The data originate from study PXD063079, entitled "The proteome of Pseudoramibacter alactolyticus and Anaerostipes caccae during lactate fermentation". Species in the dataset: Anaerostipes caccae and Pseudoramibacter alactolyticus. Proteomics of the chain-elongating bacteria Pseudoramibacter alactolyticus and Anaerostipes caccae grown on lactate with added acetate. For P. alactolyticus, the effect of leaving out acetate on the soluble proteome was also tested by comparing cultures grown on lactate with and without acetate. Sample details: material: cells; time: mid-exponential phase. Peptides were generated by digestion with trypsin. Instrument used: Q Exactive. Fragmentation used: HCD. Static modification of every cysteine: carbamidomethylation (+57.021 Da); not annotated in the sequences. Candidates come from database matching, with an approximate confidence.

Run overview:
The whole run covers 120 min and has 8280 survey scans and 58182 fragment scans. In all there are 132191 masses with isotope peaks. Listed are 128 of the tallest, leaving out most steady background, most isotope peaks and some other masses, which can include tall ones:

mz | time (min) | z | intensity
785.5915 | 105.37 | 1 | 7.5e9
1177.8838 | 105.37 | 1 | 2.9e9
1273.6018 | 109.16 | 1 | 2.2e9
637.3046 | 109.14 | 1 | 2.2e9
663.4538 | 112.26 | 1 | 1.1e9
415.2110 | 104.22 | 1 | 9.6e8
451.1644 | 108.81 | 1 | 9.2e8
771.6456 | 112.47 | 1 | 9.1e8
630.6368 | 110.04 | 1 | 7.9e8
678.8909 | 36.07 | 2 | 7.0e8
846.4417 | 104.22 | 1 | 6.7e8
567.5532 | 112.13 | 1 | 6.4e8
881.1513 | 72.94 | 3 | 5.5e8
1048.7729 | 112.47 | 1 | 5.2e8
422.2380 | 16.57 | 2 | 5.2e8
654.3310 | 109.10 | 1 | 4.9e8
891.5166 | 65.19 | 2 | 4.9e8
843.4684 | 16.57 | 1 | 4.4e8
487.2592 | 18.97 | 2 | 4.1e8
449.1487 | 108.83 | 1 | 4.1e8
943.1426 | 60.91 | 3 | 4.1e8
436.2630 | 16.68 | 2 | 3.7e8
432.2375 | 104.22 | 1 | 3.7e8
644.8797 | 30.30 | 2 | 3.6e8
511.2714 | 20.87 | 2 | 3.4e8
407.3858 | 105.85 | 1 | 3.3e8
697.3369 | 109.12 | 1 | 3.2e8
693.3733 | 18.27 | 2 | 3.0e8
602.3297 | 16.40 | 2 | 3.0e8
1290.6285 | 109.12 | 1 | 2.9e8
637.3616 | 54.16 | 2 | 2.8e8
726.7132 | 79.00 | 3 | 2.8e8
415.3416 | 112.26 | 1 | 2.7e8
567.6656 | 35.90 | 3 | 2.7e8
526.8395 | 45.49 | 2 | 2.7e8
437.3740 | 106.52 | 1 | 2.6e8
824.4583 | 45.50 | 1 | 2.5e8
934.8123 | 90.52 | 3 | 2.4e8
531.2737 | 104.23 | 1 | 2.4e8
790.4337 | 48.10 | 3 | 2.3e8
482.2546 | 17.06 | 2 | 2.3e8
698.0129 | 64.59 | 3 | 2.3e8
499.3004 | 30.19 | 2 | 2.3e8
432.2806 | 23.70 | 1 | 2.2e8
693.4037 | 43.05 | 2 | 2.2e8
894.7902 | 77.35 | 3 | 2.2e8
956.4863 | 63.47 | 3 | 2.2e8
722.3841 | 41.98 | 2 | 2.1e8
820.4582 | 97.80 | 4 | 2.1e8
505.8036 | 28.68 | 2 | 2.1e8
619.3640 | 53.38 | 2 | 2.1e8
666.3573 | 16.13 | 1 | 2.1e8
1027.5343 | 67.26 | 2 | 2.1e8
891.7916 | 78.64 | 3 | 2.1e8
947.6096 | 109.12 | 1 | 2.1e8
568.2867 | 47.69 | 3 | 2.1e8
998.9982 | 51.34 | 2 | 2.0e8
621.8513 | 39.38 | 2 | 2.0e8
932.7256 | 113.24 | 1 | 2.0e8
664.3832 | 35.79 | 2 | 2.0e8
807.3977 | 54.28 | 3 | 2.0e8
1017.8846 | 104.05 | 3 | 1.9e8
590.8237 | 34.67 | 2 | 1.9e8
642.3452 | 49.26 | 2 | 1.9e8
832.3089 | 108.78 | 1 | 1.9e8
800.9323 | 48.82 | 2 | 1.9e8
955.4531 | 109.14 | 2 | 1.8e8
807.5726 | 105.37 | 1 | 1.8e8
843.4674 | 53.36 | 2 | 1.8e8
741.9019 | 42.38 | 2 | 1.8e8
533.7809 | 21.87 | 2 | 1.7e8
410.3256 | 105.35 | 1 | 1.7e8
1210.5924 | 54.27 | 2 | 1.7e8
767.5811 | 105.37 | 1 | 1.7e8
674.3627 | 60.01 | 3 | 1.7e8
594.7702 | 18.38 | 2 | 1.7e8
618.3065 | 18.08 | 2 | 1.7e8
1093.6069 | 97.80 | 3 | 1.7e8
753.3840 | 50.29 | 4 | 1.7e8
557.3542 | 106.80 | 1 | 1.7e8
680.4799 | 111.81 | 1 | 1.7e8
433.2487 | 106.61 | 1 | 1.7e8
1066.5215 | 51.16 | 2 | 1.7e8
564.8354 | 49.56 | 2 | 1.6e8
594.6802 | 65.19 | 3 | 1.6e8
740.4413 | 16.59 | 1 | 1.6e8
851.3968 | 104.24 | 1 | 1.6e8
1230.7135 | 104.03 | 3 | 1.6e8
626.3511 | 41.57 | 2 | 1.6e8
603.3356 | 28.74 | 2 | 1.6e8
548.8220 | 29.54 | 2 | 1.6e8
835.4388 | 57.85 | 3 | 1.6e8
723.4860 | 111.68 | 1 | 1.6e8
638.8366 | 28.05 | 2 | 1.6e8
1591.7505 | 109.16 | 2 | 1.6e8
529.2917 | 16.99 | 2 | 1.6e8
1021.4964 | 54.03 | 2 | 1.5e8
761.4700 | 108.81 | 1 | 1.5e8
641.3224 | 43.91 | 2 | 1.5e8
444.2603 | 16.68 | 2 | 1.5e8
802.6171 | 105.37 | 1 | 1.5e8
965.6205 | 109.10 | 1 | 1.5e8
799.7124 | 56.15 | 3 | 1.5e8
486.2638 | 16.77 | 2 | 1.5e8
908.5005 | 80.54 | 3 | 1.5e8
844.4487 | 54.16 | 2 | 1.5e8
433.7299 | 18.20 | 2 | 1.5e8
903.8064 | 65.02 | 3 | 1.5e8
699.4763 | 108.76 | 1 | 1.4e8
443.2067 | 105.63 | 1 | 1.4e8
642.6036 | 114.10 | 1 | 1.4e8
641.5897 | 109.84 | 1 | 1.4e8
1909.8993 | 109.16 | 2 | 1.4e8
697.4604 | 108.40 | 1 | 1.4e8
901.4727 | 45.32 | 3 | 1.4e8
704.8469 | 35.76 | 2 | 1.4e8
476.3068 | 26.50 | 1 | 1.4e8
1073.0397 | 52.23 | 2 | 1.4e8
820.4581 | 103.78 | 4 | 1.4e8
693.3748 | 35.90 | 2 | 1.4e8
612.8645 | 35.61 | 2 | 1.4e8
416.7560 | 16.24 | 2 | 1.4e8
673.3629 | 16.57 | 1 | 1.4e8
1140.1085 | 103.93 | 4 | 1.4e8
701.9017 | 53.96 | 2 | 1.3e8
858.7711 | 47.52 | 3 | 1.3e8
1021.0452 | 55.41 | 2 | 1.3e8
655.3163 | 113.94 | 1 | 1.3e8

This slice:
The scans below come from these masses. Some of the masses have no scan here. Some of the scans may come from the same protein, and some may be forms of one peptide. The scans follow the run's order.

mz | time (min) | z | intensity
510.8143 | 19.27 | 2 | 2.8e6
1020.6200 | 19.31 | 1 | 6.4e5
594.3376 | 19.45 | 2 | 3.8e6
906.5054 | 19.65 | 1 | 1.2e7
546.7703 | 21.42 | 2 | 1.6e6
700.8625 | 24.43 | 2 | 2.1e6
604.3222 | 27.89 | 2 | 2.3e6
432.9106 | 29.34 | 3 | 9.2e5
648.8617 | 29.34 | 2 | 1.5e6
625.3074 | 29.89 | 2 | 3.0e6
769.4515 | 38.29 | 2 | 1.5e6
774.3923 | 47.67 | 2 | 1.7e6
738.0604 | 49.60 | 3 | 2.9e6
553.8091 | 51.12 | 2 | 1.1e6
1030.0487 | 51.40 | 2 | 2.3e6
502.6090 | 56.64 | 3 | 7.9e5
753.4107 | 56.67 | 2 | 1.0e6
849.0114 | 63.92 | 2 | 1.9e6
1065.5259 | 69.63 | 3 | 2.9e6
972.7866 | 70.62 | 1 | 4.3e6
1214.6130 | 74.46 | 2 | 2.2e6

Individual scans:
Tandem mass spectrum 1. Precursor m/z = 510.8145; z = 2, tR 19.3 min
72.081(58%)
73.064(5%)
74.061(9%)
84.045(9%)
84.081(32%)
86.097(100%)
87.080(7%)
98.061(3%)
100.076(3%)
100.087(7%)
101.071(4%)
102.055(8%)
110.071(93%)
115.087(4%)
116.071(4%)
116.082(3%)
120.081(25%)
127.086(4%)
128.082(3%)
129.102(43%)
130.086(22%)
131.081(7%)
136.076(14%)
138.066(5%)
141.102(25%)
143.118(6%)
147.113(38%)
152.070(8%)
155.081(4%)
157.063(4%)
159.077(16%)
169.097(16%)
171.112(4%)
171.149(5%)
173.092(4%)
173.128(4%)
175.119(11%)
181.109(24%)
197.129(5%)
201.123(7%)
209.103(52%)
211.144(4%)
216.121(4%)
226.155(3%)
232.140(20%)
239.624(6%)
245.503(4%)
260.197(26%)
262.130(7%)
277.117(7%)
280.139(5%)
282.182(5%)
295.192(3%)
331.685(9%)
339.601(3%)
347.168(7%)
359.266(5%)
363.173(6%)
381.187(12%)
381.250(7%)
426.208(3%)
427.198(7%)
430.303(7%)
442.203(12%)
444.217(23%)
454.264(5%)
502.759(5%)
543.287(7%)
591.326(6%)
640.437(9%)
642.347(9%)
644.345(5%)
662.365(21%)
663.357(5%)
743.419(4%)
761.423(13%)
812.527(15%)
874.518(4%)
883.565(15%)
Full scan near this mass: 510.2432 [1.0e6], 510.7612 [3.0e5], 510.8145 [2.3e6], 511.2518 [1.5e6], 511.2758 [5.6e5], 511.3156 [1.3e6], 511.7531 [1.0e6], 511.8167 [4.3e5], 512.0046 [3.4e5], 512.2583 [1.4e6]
What it could be: {"HAATPIAVIK": 0.99}
Peak assignments: 147.11 -> y1; 260.20 -> y2; 359.27 -> y3; 430.30 -> y4; 640.44 -> y6; 812.53 -> y8; 883.57 -> y9; 209.10 -> b2; 280.14 -> b3; 381.19 -> b4; 239.62 -> b5(2+); 591.33 -> b6; 662.37 -> b7; 331.69 -> b7(2+); 761.42 -> b8; 874.52 -> b9; 129.10 -> y1-H2O; 130.09 -> y1-NH3; 262.13 -> b3-H2O; 363.17 -> b4-H2O; 644.35 -> b7-H2O; 743.42 -> b8-H2O; 181.11 -> a2; 143.12 -> int AV-CO; 155.08 -> int AT-H2O; 171.11 -> int AV; 173.09 -> int AT; 211.14 -> int PI; 282.18 -> int PIA; 381.25 -> int PIAV; 72.08 -> imm. V; 74.06 -> imm. T; 84.08 -> imm. K-NH3; 86.10 -> imm. L/I; 110.07 -> imm. H

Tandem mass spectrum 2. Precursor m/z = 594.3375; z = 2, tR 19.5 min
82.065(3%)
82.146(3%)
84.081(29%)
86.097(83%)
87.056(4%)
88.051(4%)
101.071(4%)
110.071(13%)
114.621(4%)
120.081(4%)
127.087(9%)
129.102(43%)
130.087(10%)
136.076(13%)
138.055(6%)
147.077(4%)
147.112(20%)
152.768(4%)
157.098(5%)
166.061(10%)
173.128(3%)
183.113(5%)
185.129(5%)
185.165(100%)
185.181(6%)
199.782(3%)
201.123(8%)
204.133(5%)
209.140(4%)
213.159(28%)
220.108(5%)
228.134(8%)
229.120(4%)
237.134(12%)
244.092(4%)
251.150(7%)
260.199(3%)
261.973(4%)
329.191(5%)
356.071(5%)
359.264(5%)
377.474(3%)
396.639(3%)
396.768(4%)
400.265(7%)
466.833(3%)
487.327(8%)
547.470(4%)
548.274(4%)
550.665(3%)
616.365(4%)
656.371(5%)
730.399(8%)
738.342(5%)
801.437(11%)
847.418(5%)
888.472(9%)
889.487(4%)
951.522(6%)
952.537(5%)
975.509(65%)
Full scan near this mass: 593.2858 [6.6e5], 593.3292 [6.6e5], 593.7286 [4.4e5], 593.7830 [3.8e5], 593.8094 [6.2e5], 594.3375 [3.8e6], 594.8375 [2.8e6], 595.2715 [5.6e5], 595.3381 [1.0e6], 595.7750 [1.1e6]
What it could be: {"LVSSANEGAVLK": 0.99}
Peak assignments: 147.11 -> y1; 260.20 -> y2; 359.26 -> y3; 487.33 -> y5; 616.37 -> y6; 730.40 -> y7; 801.44 -> y8; 888.47 -> y9; 975.51 -> y10; 213.16 -> b2; 129.10 -> y1-H2O; 130.09 -> y1-NH3; 185.17 -> a2; 228.13 -> int GAV; 244.09 -> int NE; 84.08 -> imm. K-NH3; 86.10 -> imm. L/I; 87.06 -> imm. N

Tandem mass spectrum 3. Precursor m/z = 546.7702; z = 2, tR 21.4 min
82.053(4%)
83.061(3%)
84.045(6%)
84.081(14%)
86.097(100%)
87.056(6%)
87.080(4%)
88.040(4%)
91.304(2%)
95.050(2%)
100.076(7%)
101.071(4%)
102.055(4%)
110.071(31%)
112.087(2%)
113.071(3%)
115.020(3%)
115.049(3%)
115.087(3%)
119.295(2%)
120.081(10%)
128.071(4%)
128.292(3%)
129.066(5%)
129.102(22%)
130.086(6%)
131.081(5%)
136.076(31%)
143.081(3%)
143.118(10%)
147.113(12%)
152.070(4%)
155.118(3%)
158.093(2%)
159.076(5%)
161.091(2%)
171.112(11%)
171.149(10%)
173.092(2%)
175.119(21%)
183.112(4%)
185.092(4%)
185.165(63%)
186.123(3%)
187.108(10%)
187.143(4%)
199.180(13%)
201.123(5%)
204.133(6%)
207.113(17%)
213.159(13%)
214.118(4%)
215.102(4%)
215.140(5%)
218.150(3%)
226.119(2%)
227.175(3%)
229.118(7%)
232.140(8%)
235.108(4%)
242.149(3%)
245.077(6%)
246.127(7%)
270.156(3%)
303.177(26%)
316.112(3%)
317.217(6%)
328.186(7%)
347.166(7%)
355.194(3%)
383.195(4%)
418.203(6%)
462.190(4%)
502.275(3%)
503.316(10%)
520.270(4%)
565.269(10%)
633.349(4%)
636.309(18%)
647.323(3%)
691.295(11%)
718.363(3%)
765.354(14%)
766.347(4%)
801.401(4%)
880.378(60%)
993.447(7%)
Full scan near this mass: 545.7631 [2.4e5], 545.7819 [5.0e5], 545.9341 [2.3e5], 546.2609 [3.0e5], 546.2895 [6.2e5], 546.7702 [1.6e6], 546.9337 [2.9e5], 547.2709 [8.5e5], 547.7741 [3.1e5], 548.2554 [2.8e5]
What it could be: {"VIDEAFDGAR": 0.99}
Peak assignments: 175.12 -> y1; 303.18 -> y3; 418.20 -> y4; 565.27 -> y5; 636.31 -> y6; 765.35 -> y7; 880.38 -> y8; 993.45 -> y9; 213.16 -> b2; 328.19 -> b3; 158.09 -> y1-NH3; 185.17 -> a2; 101.07 -> int GA-CO; 129.07 -> int GA; 201.12 -> int ID-CO; 229.12 -> int ID; 245.08 -> int DE; 316.11 -> int DEA; 84.05 -> imm. E-H2O; 86.10 -> imm. L/I; 88.04 -> imm. D; 102.06 -> imm. E; 112.09 -> imm. R-NH3; 120.08 -> imm. F

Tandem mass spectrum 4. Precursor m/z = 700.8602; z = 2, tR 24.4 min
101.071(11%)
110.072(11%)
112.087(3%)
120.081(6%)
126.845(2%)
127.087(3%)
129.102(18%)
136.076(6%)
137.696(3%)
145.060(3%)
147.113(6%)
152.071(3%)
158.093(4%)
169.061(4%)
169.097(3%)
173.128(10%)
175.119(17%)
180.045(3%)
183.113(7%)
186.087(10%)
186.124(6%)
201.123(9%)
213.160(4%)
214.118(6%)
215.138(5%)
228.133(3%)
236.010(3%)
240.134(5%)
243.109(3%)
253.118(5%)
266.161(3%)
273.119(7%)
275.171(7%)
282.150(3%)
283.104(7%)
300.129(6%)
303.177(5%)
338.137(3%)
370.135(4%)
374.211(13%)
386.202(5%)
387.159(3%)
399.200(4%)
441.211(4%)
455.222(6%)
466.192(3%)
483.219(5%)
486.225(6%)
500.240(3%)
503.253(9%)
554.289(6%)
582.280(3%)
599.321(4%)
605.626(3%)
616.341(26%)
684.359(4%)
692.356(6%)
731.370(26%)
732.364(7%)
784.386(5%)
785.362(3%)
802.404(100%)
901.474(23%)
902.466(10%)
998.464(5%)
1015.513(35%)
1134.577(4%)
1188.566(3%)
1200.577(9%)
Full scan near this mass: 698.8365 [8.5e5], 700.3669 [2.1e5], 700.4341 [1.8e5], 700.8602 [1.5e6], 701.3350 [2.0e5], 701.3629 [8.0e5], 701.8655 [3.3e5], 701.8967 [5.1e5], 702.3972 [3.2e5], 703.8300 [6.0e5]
What it could be: {"LSGQNVADLEAGAR": 0.99}
Peak assignments: 175.12 -> y1; 303.18 -> y3; 374.21 -> y4; 503.25 -> y5; 616.34 -> y6; 731.37 -> y7; 802.40 -> y8; 901.47 -> y9; 1015.51 -> y10; 1200.58 -> y12; 201.12 -> b2; 386.20 -> b4; 500.24 -> b5; 599.32 -> b6; 158.09 -> y1-NH3; 486.23 -> y5-NH3; 784.39 -> y8-H2O; 183.11 -> b2-H2O; 240.13 -> b3-H2O; 483.22 -> b5-NH3; 582.28 -> b6-NH3; 173.13 -> a2; 692.36 -> parent-NH3(2+); 145.06 -> int SG; 186.09 -> int GQ; 186.12 -> int NV-CO; 214.12 -> int NV; 243.11 -> int QN; 273.12 -> int SGQ; 300.13 -> int GQN; 387.16 -> int SGQN; 399.20 -> int GQNV; 101.07 -> imm. Q; 112.09 -> imm. R-NH3

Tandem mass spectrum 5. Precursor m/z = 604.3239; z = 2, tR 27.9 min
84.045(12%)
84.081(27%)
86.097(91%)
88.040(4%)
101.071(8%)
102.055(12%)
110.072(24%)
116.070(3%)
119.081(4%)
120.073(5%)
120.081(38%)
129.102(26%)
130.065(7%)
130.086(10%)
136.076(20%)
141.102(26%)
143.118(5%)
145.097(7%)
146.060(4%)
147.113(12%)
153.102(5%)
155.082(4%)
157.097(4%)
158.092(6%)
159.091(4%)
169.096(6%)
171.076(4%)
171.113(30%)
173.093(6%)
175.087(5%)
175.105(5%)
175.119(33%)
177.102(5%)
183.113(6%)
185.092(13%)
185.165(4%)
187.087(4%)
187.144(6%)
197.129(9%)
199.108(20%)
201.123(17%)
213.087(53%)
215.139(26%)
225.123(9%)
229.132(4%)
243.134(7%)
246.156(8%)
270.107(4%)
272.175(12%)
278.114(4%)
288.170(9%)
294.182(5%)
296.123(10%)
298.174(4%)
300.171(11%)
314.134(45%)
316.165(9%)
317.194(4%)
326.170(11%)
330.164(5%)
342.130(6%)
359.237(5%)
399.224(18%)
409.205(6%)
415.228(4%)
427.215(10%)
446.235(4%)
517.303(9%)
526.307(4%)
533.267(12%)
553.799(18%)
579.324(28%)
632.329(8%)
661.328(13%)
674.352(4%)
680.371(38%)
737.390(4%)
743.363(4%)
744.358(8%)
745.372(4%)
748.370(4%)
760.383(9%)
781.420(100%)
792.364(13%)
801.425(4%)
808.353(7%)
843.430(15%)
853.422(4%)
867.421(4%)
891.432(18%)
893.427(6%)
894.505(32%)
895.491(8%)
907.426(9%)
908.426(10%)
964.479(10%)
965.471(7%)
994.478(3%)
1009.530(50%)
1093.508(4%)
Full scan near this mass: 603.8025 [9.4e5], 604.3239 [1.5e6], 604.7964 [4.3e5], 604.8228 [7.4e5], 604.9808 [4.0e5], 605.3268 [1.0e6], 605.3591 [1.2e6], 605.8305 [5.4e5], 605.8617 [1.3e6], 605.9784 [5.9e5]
What it could be: {"TPDITTGYLAR": 0.90}
Peak assignments: 175.12 -> y1; 246.16 -> y2; 359.24 -> y3; 579.32 -> y5; 680.37 -> y6; 781.42 -> y7; 894.51 -> y8; 1009.53 -> y9; 553.80 -> y10(2+); 199.11 -> b2; 314.13 -> b3; 427.22 -> b4; 158.09 -> y1-NH3; 229.13 -> y2-NH3; 296.12 -> b3-H2O; 409.21 -> b4-H2O; 171.11 -> a2; 399.22 -> a4; 185.09 -> int PD-CO; 187.14 -> int IT-CO; 197.13 -> int IT-H2O; 213.09 -> int PD; 215.14 -> int IT; 326.17 -> int PDI; 330.16 -> int DIT; 86.10 -> imm. L/I; 88.04 -> imm. D; 136.08 -> imm. Y

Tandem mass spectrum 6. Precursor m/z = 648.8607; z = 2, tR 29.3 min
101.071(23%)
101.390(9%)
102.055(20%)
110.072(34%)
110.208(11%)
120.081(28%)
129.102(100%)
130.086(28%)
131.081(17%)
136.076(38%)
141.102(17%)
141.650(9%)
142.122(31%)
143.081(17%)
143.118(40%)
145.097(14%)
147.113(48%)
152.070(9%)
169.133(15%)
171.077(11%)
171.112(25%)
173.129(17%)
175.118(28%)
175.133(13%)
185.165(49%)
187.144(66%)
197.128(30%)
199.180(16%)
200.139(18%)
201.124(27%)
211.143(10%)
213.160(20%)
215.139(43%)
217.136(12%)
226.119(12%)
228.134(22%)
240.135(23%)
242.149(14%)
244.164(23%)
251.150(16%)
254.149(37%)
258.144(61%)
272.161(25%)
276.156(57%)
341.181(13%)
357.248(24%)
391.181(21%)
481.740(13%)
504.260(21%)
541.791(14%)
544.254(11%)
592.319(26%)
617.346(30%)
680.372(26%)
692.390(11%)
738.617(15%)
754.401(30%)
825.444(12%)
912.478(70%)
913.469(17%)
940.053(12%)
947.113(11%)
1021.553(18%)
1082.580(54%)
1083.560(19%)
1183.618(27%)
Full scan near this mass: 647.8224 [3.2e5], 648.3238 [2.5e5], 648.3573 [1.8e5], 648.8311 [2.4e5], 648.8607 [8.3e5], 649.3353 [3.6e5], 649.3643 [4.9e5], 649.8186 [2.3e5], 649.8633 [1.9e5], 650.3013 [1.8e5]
What it could be: {"ITGLSAHLLDEK": 0.99}
Peak assignments: 147.11 -> y1; 276.16 -> y2; 391.18 -> y3; 504.26 -> y4; 617.35 -> y5; 754.40 -> y6; 825.44 -> y7; 912.48 -> y8; 1082.58 -> y10; 541.79 -> y10(2+); 1183.62 -> y11; 592.32 -> y11(2+); 215.14 -> b2; 272.16 -> b3; 680.37 -> b7; 1021.55 -> b10; 129.10 -> y1-H2O; 130.09 -> y1-NH3; 258.14 -> y2-H2O; 197.13 -> b2-H2O; 254.15 -> b3-H2O; 187.14 -> a2; 244.16 -> a3; 143.12 -> int GL-CO; 171.11 -> int GL; 173.13 -> int LS-CO; 201.12 -> int LS; 251.15 -> int HL; 102.06 -> imm. E; 110.07 -> imm. H

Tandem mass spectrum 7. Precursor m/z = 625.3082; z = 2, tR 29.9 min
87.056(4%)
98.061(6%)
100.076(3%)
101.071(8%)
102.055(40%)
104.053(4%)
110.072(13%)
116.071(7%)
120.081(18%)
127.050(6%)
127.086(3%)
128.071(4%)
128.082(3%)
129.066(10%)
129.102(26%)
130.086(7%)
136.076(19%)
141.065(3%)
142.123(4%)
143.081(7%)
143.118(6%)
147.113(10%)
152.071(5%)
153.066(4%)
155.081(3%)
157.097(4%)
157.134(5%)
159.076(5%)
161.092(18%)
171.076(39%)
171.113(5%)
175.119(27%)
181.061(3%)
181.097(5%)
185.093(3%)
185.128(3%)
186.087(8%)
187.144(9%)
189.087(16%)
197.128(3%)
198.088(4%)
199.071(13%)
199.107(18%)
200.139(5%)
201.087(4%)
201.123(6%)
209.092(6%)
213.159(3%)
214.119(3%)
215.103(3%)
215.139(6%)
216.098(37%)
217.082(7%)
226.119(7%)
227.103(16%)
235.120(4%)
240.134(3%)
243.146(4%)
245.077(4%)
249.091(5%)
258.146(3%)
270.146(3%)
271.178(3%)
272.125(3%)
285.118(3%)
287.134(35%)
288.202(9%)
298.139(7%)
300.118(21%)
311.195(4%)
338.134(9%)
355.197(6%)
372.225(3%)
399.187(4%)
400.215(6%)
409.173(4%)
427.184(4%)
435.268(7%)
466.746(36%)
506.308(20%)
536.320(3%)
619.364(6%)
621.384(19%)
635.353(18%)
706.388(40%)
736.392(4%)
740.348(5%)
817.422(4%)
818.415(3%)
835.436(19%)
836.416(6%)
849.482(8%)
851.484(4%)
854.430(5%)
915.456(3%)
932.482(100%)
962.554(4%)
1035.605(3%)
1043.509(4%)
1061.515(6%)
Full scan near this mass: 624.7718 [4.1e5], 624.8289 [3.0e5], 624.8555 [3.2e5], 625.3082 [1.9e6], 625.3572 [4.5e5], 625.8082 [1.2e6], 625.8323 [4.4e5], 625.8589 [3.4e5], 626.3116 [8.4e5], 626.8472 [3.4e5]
What it could be: {"TSEPEAEAFLR": 0.99}
Peak assignments: 175.12 -> y1; 288.20 -> y2; 435.27 -> y3; 506.31 -> y4; 635.35 -> y5; 706.39 -> y6; 835.44 -> y7; 932.48 -> y8; 466.75 -> y8(2+); 1061.52 -> y9; 189.09 -> b2; 271.18 -> y2-NH3; 817.42 -> y7-H2O; 915.46 -> y8-NH3; 1043.51 -> y9-H2O; 171.08 -> b2-H2O; 300.12 -> b3-H2O; 161.09 -> a2; 199.07 -> int SE-H2O; 199.11 -> int EP-CO; 201.09 -> int EA; 209.09 -> int EP-H2O; 217.08 -> int SE; 227.10 -> int EP; 272.13 -> int AEA; 298.14 -> int PEA; 427.18 -> int EPEA; 102.06 -> imm. E; 120.08 -> imm. F

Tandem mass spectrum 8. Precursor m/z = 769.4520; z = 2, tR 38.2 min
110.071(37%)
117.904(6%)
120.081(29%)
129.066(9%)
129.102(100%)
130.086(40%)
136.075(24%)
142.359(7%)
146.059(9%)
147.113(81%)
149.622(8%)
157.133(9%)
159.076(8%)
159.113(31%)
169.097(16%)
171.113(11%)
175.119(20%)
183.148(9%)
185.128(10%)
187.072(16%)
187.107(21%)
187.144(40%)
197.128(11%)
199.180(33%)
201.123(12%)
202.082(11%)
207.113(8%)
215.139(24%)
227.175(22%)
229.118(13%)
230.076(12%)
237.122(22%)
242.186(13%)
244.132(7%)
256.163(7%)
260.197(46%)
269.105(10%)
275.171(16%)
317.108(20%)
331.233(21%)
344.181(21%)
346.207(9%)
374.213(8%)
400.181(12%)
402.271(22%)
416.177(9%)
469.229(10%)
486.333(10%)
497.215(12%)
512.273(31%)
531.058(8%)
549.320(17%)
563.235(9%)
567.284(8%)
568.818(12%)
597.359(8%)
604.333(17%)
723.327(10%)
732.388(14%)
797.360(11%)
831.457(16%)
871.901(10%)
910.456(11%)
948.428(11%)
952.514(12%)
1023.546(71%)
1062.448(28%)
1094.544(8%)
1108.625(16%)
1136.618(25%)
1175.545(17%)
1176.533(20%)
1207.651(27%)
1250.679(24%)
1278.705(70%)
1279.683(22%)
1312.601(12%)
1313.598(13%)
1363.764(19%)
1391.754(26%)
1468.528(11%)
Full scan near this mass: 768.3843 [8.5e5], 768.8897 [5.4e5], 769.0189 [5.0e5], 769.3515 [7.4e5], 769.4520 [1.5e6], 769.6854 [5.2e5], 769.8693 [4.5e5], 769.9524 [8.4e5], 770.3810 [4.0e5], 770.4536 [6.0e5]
What it could be: {"LIVDRPEEAIAALK": 0.98}
Peak assignments: 147.11 -> y1; 260.20 -> y2; 331.23 -> y3; 402.27 -> y4; 549.32 -> y10(2+); 227.18 -> b2; 952.51 -> b8; 1023.55 -> b9; 512.27 -> b9(2+); 1136.62 -> b10; 568.82 -> b10(2+); 604.33 -> b11(2+); 1278.71 -> b12; 129.10 -> y1-H2O; 130.09 -> y1-NH3; 242.19 -> y2-H2O; 199.18 -> a2; 256.16 -> int AIA

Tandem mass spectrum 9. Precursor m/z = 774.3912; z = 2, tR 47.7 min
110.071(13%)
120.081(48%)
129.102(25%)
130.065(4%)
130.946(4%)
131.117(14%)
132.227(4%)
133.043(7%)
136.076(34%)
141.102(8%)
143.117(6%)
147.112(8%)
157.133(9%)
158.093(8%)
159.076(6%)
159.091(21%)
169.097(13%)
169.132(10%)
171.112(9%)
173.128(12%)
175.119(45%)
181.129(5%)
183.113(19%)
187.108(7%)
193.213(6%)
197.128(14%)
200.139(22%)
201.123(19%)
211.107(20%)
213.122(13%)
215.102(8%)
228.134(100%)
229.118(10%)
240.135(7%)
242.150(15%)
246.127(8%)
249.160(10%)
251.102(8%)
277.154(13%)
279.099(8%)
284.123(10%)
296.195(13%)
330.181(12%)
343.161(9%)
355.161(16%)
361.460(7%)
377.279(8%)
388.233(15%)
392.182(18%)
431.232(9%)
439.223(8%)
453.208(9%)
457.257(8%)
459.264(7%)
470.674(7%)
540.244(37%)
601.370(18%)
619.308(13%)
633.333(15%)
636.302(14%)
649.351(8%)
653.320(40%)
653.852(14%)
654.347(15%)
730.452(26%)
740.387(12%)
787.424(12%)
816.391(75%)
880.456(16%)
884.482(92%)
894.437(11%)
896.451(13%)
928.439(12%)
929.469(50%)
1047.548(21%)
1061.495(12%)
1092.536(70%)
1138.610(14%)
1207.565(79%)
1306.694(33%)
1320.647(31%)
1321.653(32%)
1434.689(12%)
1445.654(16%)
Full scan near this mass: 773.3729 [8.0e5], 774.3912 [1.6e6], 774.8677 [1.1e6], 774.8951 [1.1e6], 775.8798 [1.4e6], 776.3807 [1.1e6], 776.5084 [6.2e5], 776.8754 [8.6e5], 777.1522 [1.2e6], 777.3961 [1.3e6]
What it could be: {"INIDYLYISYDR": 0.99}
Peak assignments: 175.12 -> y1; 453.21 -> y3; 540.24 -> y4; 653.32 -> y5; 816.39 -> y6; 929.47 -> y7; 1092.54 -> y8; 1207.57 -> y9; 1320.65 -> y10; 1434.69 -> y11; 228.13 -> b2; 619.31 -> b5; 158.09 -> y1-NH3; 636.30 -> y5-NH3; 211.11 -> b2-NH3; 439.22 -> b4-NH3; 200.14 -> a2; 173.13 -> int IS-CO; 183.11 -> int IS-H2O; 201.12 -> int IS; 229.12 -> int ID; 249.16 -> int YL-CO; 251.10 -> int SY; 277.15 -> int YL; 279.10 -> int DY; 343.16 -> int NID; 392.18 -> int IDY; 136.08 -> imm. Y; 1321.65 -> y10 iso1

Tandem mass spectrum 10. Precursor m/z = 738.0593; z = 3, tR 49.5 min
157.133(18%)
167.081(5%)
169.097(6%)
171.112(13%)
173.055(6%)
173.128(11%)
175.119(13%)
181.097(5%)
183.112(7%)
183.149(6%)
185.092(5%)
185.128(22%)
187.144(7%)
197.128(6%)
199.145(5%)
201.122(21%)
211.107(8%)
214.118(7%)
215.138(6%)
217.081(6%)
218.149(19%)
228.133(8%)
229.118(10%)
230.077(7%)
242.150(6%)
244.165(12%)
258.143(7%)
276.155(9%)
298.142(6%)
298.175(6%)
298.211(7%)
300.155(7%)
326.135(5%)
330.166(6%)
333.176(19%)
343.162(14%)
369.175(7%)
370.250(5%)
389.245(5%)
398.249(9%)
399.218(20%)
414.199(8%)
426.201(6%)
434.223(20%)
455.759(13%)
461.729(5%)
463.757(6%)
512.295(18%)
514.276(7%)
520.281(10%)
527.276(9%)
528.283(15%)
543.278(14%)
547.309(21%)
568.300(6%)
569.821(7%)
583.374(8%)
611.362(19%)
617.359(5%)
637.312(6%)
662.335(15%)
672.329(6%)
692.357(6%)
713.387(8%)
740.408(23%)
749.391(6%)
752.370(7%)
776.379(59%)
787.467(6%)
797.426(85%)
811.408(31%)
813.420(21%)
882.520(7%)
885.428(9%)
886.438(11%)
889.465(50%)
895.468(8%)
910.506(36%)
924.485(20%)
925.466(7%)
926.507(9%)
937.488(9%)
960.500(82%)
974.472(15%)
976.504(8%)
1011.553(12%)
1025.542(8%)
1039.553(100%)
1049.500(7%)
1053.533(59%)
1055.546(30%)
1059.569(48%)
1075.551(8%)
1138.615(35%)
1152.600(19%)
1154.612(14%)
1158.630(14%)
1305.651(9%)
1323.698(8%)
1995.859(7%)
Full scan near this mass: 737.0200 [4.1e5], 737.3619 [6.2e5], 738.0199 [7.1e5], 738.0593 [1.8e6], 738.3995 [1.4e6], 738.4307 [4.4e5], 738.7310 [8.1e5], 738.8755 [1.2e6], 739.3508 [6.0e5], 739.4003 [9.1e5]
What it could be: none found

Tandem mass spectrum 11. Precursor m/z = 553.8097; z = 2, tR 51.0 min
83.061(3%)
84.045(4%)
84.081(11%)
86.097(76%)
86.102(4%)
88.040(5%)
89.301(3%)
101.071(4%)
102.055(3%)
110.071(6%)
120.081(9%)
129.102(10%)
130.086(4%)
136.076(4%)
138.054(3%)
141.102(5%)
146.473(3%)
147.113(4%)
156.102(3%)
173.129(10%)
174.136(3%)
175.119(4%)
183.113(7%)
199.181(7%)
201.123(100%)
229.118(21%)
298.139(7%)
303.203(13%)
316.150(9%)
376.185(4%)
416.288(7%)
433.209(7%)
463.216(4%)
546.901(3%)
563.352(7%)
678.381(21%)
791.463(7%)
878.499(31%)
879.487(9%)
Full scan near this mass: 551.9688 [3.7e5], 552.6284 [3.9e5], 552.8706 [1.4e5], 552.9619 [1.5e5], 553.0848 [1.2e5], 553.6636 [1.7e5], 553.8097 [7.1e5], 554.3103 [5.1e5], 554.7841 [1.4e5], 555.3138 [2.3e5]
What it could be: {"DLSIDFLGVK": 0.99}
Peak assignments: 147.11 -> y1; 303.20 -> y3; 416.29 -> y4; 563.35 -> y5; 678.38 -> y6; 791.46 -> y7; 878.50 -> y8; 229.12 -> b2; 316.15 -> b3; 129.10 -> y1-H2O; 130.09 -> y1-NH3; 298.14 -> b3-H2O; 88.04 -> a1; 201.12 -> a2; 376.19 -> int IDF; 433.21 -> int DFLG; 463.22 -> int SIDF; 84.08 -> imm. K-NH3; 86.10 -> imm. L/I; 120.08 -> imm. F

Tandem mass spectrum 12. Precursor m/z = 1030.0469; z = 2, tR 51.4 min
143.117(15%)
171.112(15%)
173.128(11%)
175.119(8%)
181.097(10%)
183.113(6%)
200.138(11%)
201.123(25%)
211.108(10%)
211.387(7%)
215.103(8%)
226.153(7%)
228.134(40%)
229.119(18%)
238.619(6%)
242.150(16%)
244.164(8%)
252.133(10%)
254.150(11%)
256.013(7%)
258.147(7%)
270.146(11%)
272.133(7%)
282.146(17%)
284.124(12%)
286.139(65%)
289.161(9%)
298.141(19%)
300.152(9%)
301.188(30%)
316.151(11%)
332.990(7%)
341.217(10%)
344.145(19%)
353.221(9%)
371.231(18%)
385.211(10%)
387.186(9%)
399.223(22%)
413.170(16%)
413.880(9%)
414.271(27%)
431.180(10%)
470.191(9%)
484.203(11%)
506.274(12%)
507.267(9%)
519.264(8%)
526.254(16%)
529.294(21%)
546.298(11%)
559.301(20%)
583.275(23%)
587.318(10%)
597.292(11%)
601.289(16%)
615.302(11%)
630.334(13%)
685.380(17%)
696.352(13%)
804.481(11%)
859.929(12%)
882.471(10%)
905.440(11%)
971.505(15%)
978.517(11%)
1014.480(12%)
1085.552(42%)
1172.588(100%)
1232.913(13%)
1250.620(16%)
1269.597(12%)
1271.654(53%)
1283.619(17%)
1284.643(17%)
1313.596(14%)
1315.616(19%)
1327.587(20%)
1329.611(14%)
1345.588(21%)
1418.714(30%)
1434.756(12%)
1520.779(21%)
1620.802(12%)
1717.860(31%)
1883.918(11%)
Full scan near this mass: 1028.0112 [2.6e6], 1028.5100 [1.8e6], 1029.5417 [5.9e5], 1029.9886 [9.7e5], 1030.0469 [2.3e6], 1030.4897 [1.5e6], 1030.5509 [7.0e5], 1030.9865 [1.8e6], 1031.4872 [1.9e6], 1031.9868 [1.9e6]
What it could be: {"LNLPTTFVSGGPMLAGNVGGR with an M+1 precursor": 0.99}
Peak assignments: 175.12 -> y1; 289.16 -> y3; 559.30 -> y6; 630.33 -> y7; 971.51 -> y10; 1085.55 -> y12; 1172.59 -> y13; 1271.65 -> y14; 1418.71 -> y15; 1620.80 -> y17; 1717.86 -> y18; 228.13 -> b2; 341.22 -> b3; 272.13 -> y3-NH3; 211.11 -> b2-NH3; 200.14 -> a2; 242.15 -> int LAG

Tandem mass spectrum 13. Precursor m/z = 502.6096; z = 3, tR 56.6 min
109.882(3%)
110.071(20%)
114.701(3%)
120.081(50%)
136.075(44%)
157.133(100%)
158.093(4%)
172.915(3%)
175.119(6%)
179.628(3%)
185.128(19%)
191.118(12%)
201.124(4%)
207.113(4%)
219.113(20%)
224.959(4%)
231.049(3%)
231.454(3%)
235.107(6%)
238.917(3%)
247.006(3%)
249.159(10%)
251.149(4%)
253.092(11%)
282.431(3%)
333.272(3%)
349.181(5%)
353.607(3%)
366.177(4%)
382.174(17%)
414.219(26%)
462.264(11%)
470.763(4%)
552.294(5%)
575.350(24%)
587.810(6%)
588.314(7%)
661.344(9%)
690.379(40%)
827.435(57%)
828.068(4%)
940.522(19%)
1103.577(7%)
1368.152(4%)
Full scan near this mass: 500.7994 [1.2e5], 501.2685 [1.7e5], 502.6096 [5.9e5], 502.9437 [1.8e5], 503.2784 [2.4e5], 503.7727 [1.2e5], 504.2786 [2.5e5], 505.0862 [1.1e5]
What it could be: {"AIFAYIHDILSSR": 0.99}
Peak assignments: 175.12 -> y1; 349.18 -> y3; 462.26 -> y4; 575.35 -> y5; 690.38 -> y6; 827.44 -> y7; 414.22 -> y7(2+); 940.52 -> y8; 470.76 -> y8(2+); 1103.58 -> y9; 552.29 -> y9(2+); 587.81 -> y10(2+); 661.34 -> y11(2+); 185.13 -> b2; 158.09 -> y1-NH3; 157.13 -> a2; 191.12 -> int FA-CO; 201.12 -> int LS; 207.11 -> int AY-CO; 219.11 -> int FA; 235.11 -> int AY; 251.15 -> int IH; 253.09 -> int HD; 366.18 -> int IHD; 382.17 -> int FAY; 110.07 -> imm. H; 120.08 -> imm. F; 136.08 -> imm. Y; 588.31 -> y10(2+) iso1

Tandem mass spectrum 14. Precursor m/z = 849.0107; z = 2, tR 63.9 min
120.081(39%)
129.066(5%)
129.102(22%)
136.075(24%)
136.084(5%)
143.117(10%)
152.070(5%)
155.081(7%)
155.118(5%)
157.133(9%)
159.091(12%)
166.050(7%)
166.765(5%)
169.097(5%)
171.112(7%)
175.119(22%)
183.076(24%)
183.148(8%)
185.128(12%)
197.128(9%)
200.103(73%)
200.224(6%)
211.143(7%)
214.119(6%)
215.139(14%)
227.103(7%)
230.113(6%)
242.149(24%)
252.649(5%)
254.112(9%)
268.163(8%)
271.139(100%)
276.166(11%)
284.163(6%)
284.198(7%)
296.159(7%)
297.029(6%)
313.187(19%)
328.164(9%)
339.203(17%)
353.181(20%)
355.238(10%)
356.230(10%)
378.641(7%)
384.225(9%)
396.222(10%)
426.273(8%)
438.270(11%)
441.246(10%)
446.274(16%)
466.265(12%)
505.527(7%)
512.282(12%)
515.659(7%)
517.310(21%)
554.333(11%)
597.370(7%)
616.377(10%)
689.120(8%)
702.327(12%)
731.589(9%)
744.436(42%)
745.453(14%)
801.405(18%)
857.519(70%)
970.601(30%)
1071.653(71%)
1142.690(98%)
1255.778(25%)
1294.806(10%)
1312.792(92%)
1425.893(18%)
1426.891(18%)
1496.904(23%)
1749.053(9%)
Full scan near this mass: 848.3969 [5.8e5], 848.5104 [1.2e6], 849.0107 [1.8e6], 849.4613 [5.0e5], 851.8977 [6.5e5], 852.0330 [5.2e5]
What it could be: {"AQALGLATLIQVAAVTR with an M+1 precursor": 0.99}
Peak assignments: 175.12 -> y1; 276.17 -> y2; 446.27 -> y4; 517.31 -> y5; 616.38 -> y6; 744.44 -> y7; 857.52 -> y8; 970.60 -> y9; 1071.65 -> y10; 1142.69 -> y11; 1255.78 -> y12; 1312.79 -> y13; 1425.89 -> y14; 1496.90 -> y15; 200.10 -> b2; 271.14 -> b3; 384.23 -> b4; 441.25 -> b5; 554.33 -> b6; 183.08 -> b2-NH3; 254.11 -> b3-NH3; 356.23 -> a4; 143.12 -> int LG-CO; 157.13 -> int AL-CO; 171.11 -> int LG; 185.13 -> int AL; 197.13 -> int TL-H2O; 215.14 -> int TL; 242.15 -> int IQ; 284.20 -> int LGL; 313.19 -> int QAL; 1426.89 -> y14 iso1

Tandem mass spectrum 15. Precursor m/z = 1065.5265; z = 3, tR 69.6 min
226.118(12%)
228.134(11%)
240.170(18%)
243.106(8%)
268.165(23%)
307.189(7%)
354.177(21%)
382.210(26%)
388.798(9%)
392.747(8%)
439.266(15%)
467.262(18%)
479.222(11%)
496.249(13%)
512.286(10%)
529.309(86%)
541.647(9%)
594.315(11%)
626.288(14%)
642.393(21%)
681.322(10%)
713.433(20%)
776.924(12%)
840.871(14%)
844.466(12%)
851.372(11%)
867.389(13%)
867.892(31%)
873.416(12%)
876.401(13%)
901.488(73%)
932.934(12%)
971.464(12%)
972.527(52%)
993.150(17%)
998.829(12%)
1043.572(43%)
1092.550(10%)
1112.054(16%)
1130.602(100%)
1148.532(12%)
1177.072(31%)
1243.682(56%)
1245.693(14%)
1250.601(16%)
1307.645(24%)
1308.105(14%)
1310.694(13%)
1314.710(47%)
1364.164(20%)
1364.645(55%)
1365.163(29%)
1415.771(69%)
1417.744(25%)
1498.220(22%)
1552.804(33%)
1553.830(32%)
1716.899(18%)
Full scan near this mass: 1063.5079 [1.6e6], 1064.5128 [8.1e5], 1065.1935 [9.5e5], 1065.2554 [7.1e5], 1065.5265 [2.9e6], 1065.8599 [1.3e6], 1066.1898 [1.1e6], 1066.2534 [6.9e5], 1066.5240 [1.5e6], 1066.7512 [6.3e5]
What it could be: {"AGAPGINNFETGFAMYHTALSAAGMALPGLSR with an M+1 precursor": 0.65, "AGAPGINN(deam)FETGFAMYHTALSAAGMALPGLSR": 0.15, "AGAPGIN(deam)NFETGFAMYHTALSAAGMALPGLSR": 0.05}
Peak assignments for the leading candidate: 529.31 -> y5; 642.39 -> y6; 713.43 -> y7; 844.47 -> y8; 901.49 -> y9; 972.53 -> y10; 1043.57 -> y11; 1130.60 -> y12; 1243.68 -> y13; 1314.71 -> y14; 1415.77 -> y15; 1552.80 -> y16; 776.92 -> y16(2+); 1112.05 -> y22(2+); 1364.16 -> y26(2+); 998.83 -> y29(3+); 354.18 -> b5; 467.26 -> b6; 971.46 -> b10; 512.29 -> y5-NH3; 439.27 -> a6; 226.12 -> int GAP; 228.13 -> int IN; 268.17 -> int PGI; 382.21 -> int PGIN; 496.25 -> int PGINN

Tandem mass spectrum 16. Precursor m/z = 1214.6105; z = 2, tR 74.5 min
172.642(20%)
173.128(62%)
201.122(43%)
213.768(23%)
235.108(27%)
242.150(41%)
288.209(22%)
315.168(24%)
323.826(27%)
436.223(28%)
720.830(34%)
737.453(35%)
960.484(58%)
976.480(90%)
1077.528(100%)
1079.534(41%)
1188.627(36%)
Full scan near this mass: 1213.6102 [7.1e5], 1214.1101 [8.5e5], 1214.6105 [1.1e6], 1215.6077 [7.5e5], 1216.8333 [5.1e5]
What it could be: none found

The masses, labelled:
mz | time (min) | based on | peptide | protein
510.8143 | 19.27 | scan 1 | HAATPIAVIK | ACT domain protein (E6MG59)
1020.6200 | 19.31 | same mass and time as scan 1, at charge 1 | HAATPIAVIK | ACT domain protein (E6MG59)
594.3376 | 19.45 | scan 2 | LVSSANEGAVLK | ilvD
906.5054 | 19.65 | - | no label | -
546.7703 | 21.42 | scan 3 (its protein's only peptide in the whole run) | VIDEAFDGAR | ATP synthase, subunit E (E6MFQ5) (rests on one peptide)
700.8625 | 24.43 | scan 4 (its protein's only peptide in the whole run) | LSGQNVADLEAGAR | cysS (rests on one peptide)
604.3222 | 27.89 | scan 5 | TPDITTGYLAR | ilvD
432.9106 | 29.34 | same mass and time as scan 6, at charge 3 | ITGLSAHLLDEK | ATP synthase, subunit C (E6MFQ4)
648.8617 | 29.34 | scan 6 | ITGLSAHLLDEK | ATP synthase, subunit C (E6MFQ4)
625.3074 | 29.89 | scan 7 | TSEPEAEAFLR | ACT domain protein (E6MG59)
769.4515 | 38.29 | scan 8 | LIVDRPEEAIAALK | ACT domain protein (E6MG59)
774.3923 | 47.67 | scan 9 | INIDYLYISYDR | ACT domain protein (E6MG59)
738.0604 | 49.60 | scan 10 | no label | -
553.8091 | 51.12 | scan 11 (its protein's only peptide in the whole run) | DLSIDFLGVK | Dihydroorotate dehydrogenase B (NAD(+)), catalytic subunit (B0MHJ2) (rests on one peptide)
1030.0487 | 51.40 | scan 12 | LNLPTTFVSGGPMLAGNVGGR with an M+1 precursor | ilvD
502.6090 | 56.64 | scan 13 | AIFAYIHDILSSR | ATP synthase, subunit C (E6MFQ4)
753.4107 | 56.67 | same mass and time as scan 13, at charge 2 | AIFAYIHDILSSR | ATP synthase, subunit C (E6MFQ4)
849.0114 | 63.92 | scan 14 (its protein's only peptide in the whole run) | AQALGLATLIQVAAVTR with an M+1 precursor | Amidohydrolase family protein (E6MJS9) (rests on one peptide)
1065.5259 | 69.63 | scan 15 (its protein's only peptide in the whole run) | AGAPGINNFETGFAMYHTALSAAGMALPGLSR with an M+1 precursor (uncertain) | Amidohydrolase family protein (E6MJS9) (rests on one peptide)
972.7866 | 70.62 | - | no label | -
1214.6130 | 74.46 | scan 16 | no label | -

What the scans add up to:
- Scans 1, 7, 8 and 9: 4 peptides of ACT domain protein (HMP0721_0992, E6MG59). These scans cover residues 46-59 and 94-126 of its 136 residues.
- Scans 2, 5 and 12: 3 peptides of Dihydroxy-acid dehydratase (ilvD, E6MG97). These scans cover residues 128-148, 522-532 and 536-547 of its 547 residues.
- Scans 6 and 13: 2 peptides of ATP synthase, subunit C (HMP0721_0815, E6MFQ4). These scans cover residues 13-24 and 160-172 of its 324 residues.
- Scans 14 and 15: 2 peptides of Amidohydrolase family protein (HMP0721_2264, E6MJS9). These scans cover residues 123-139 and 293-324 of its 400 residues.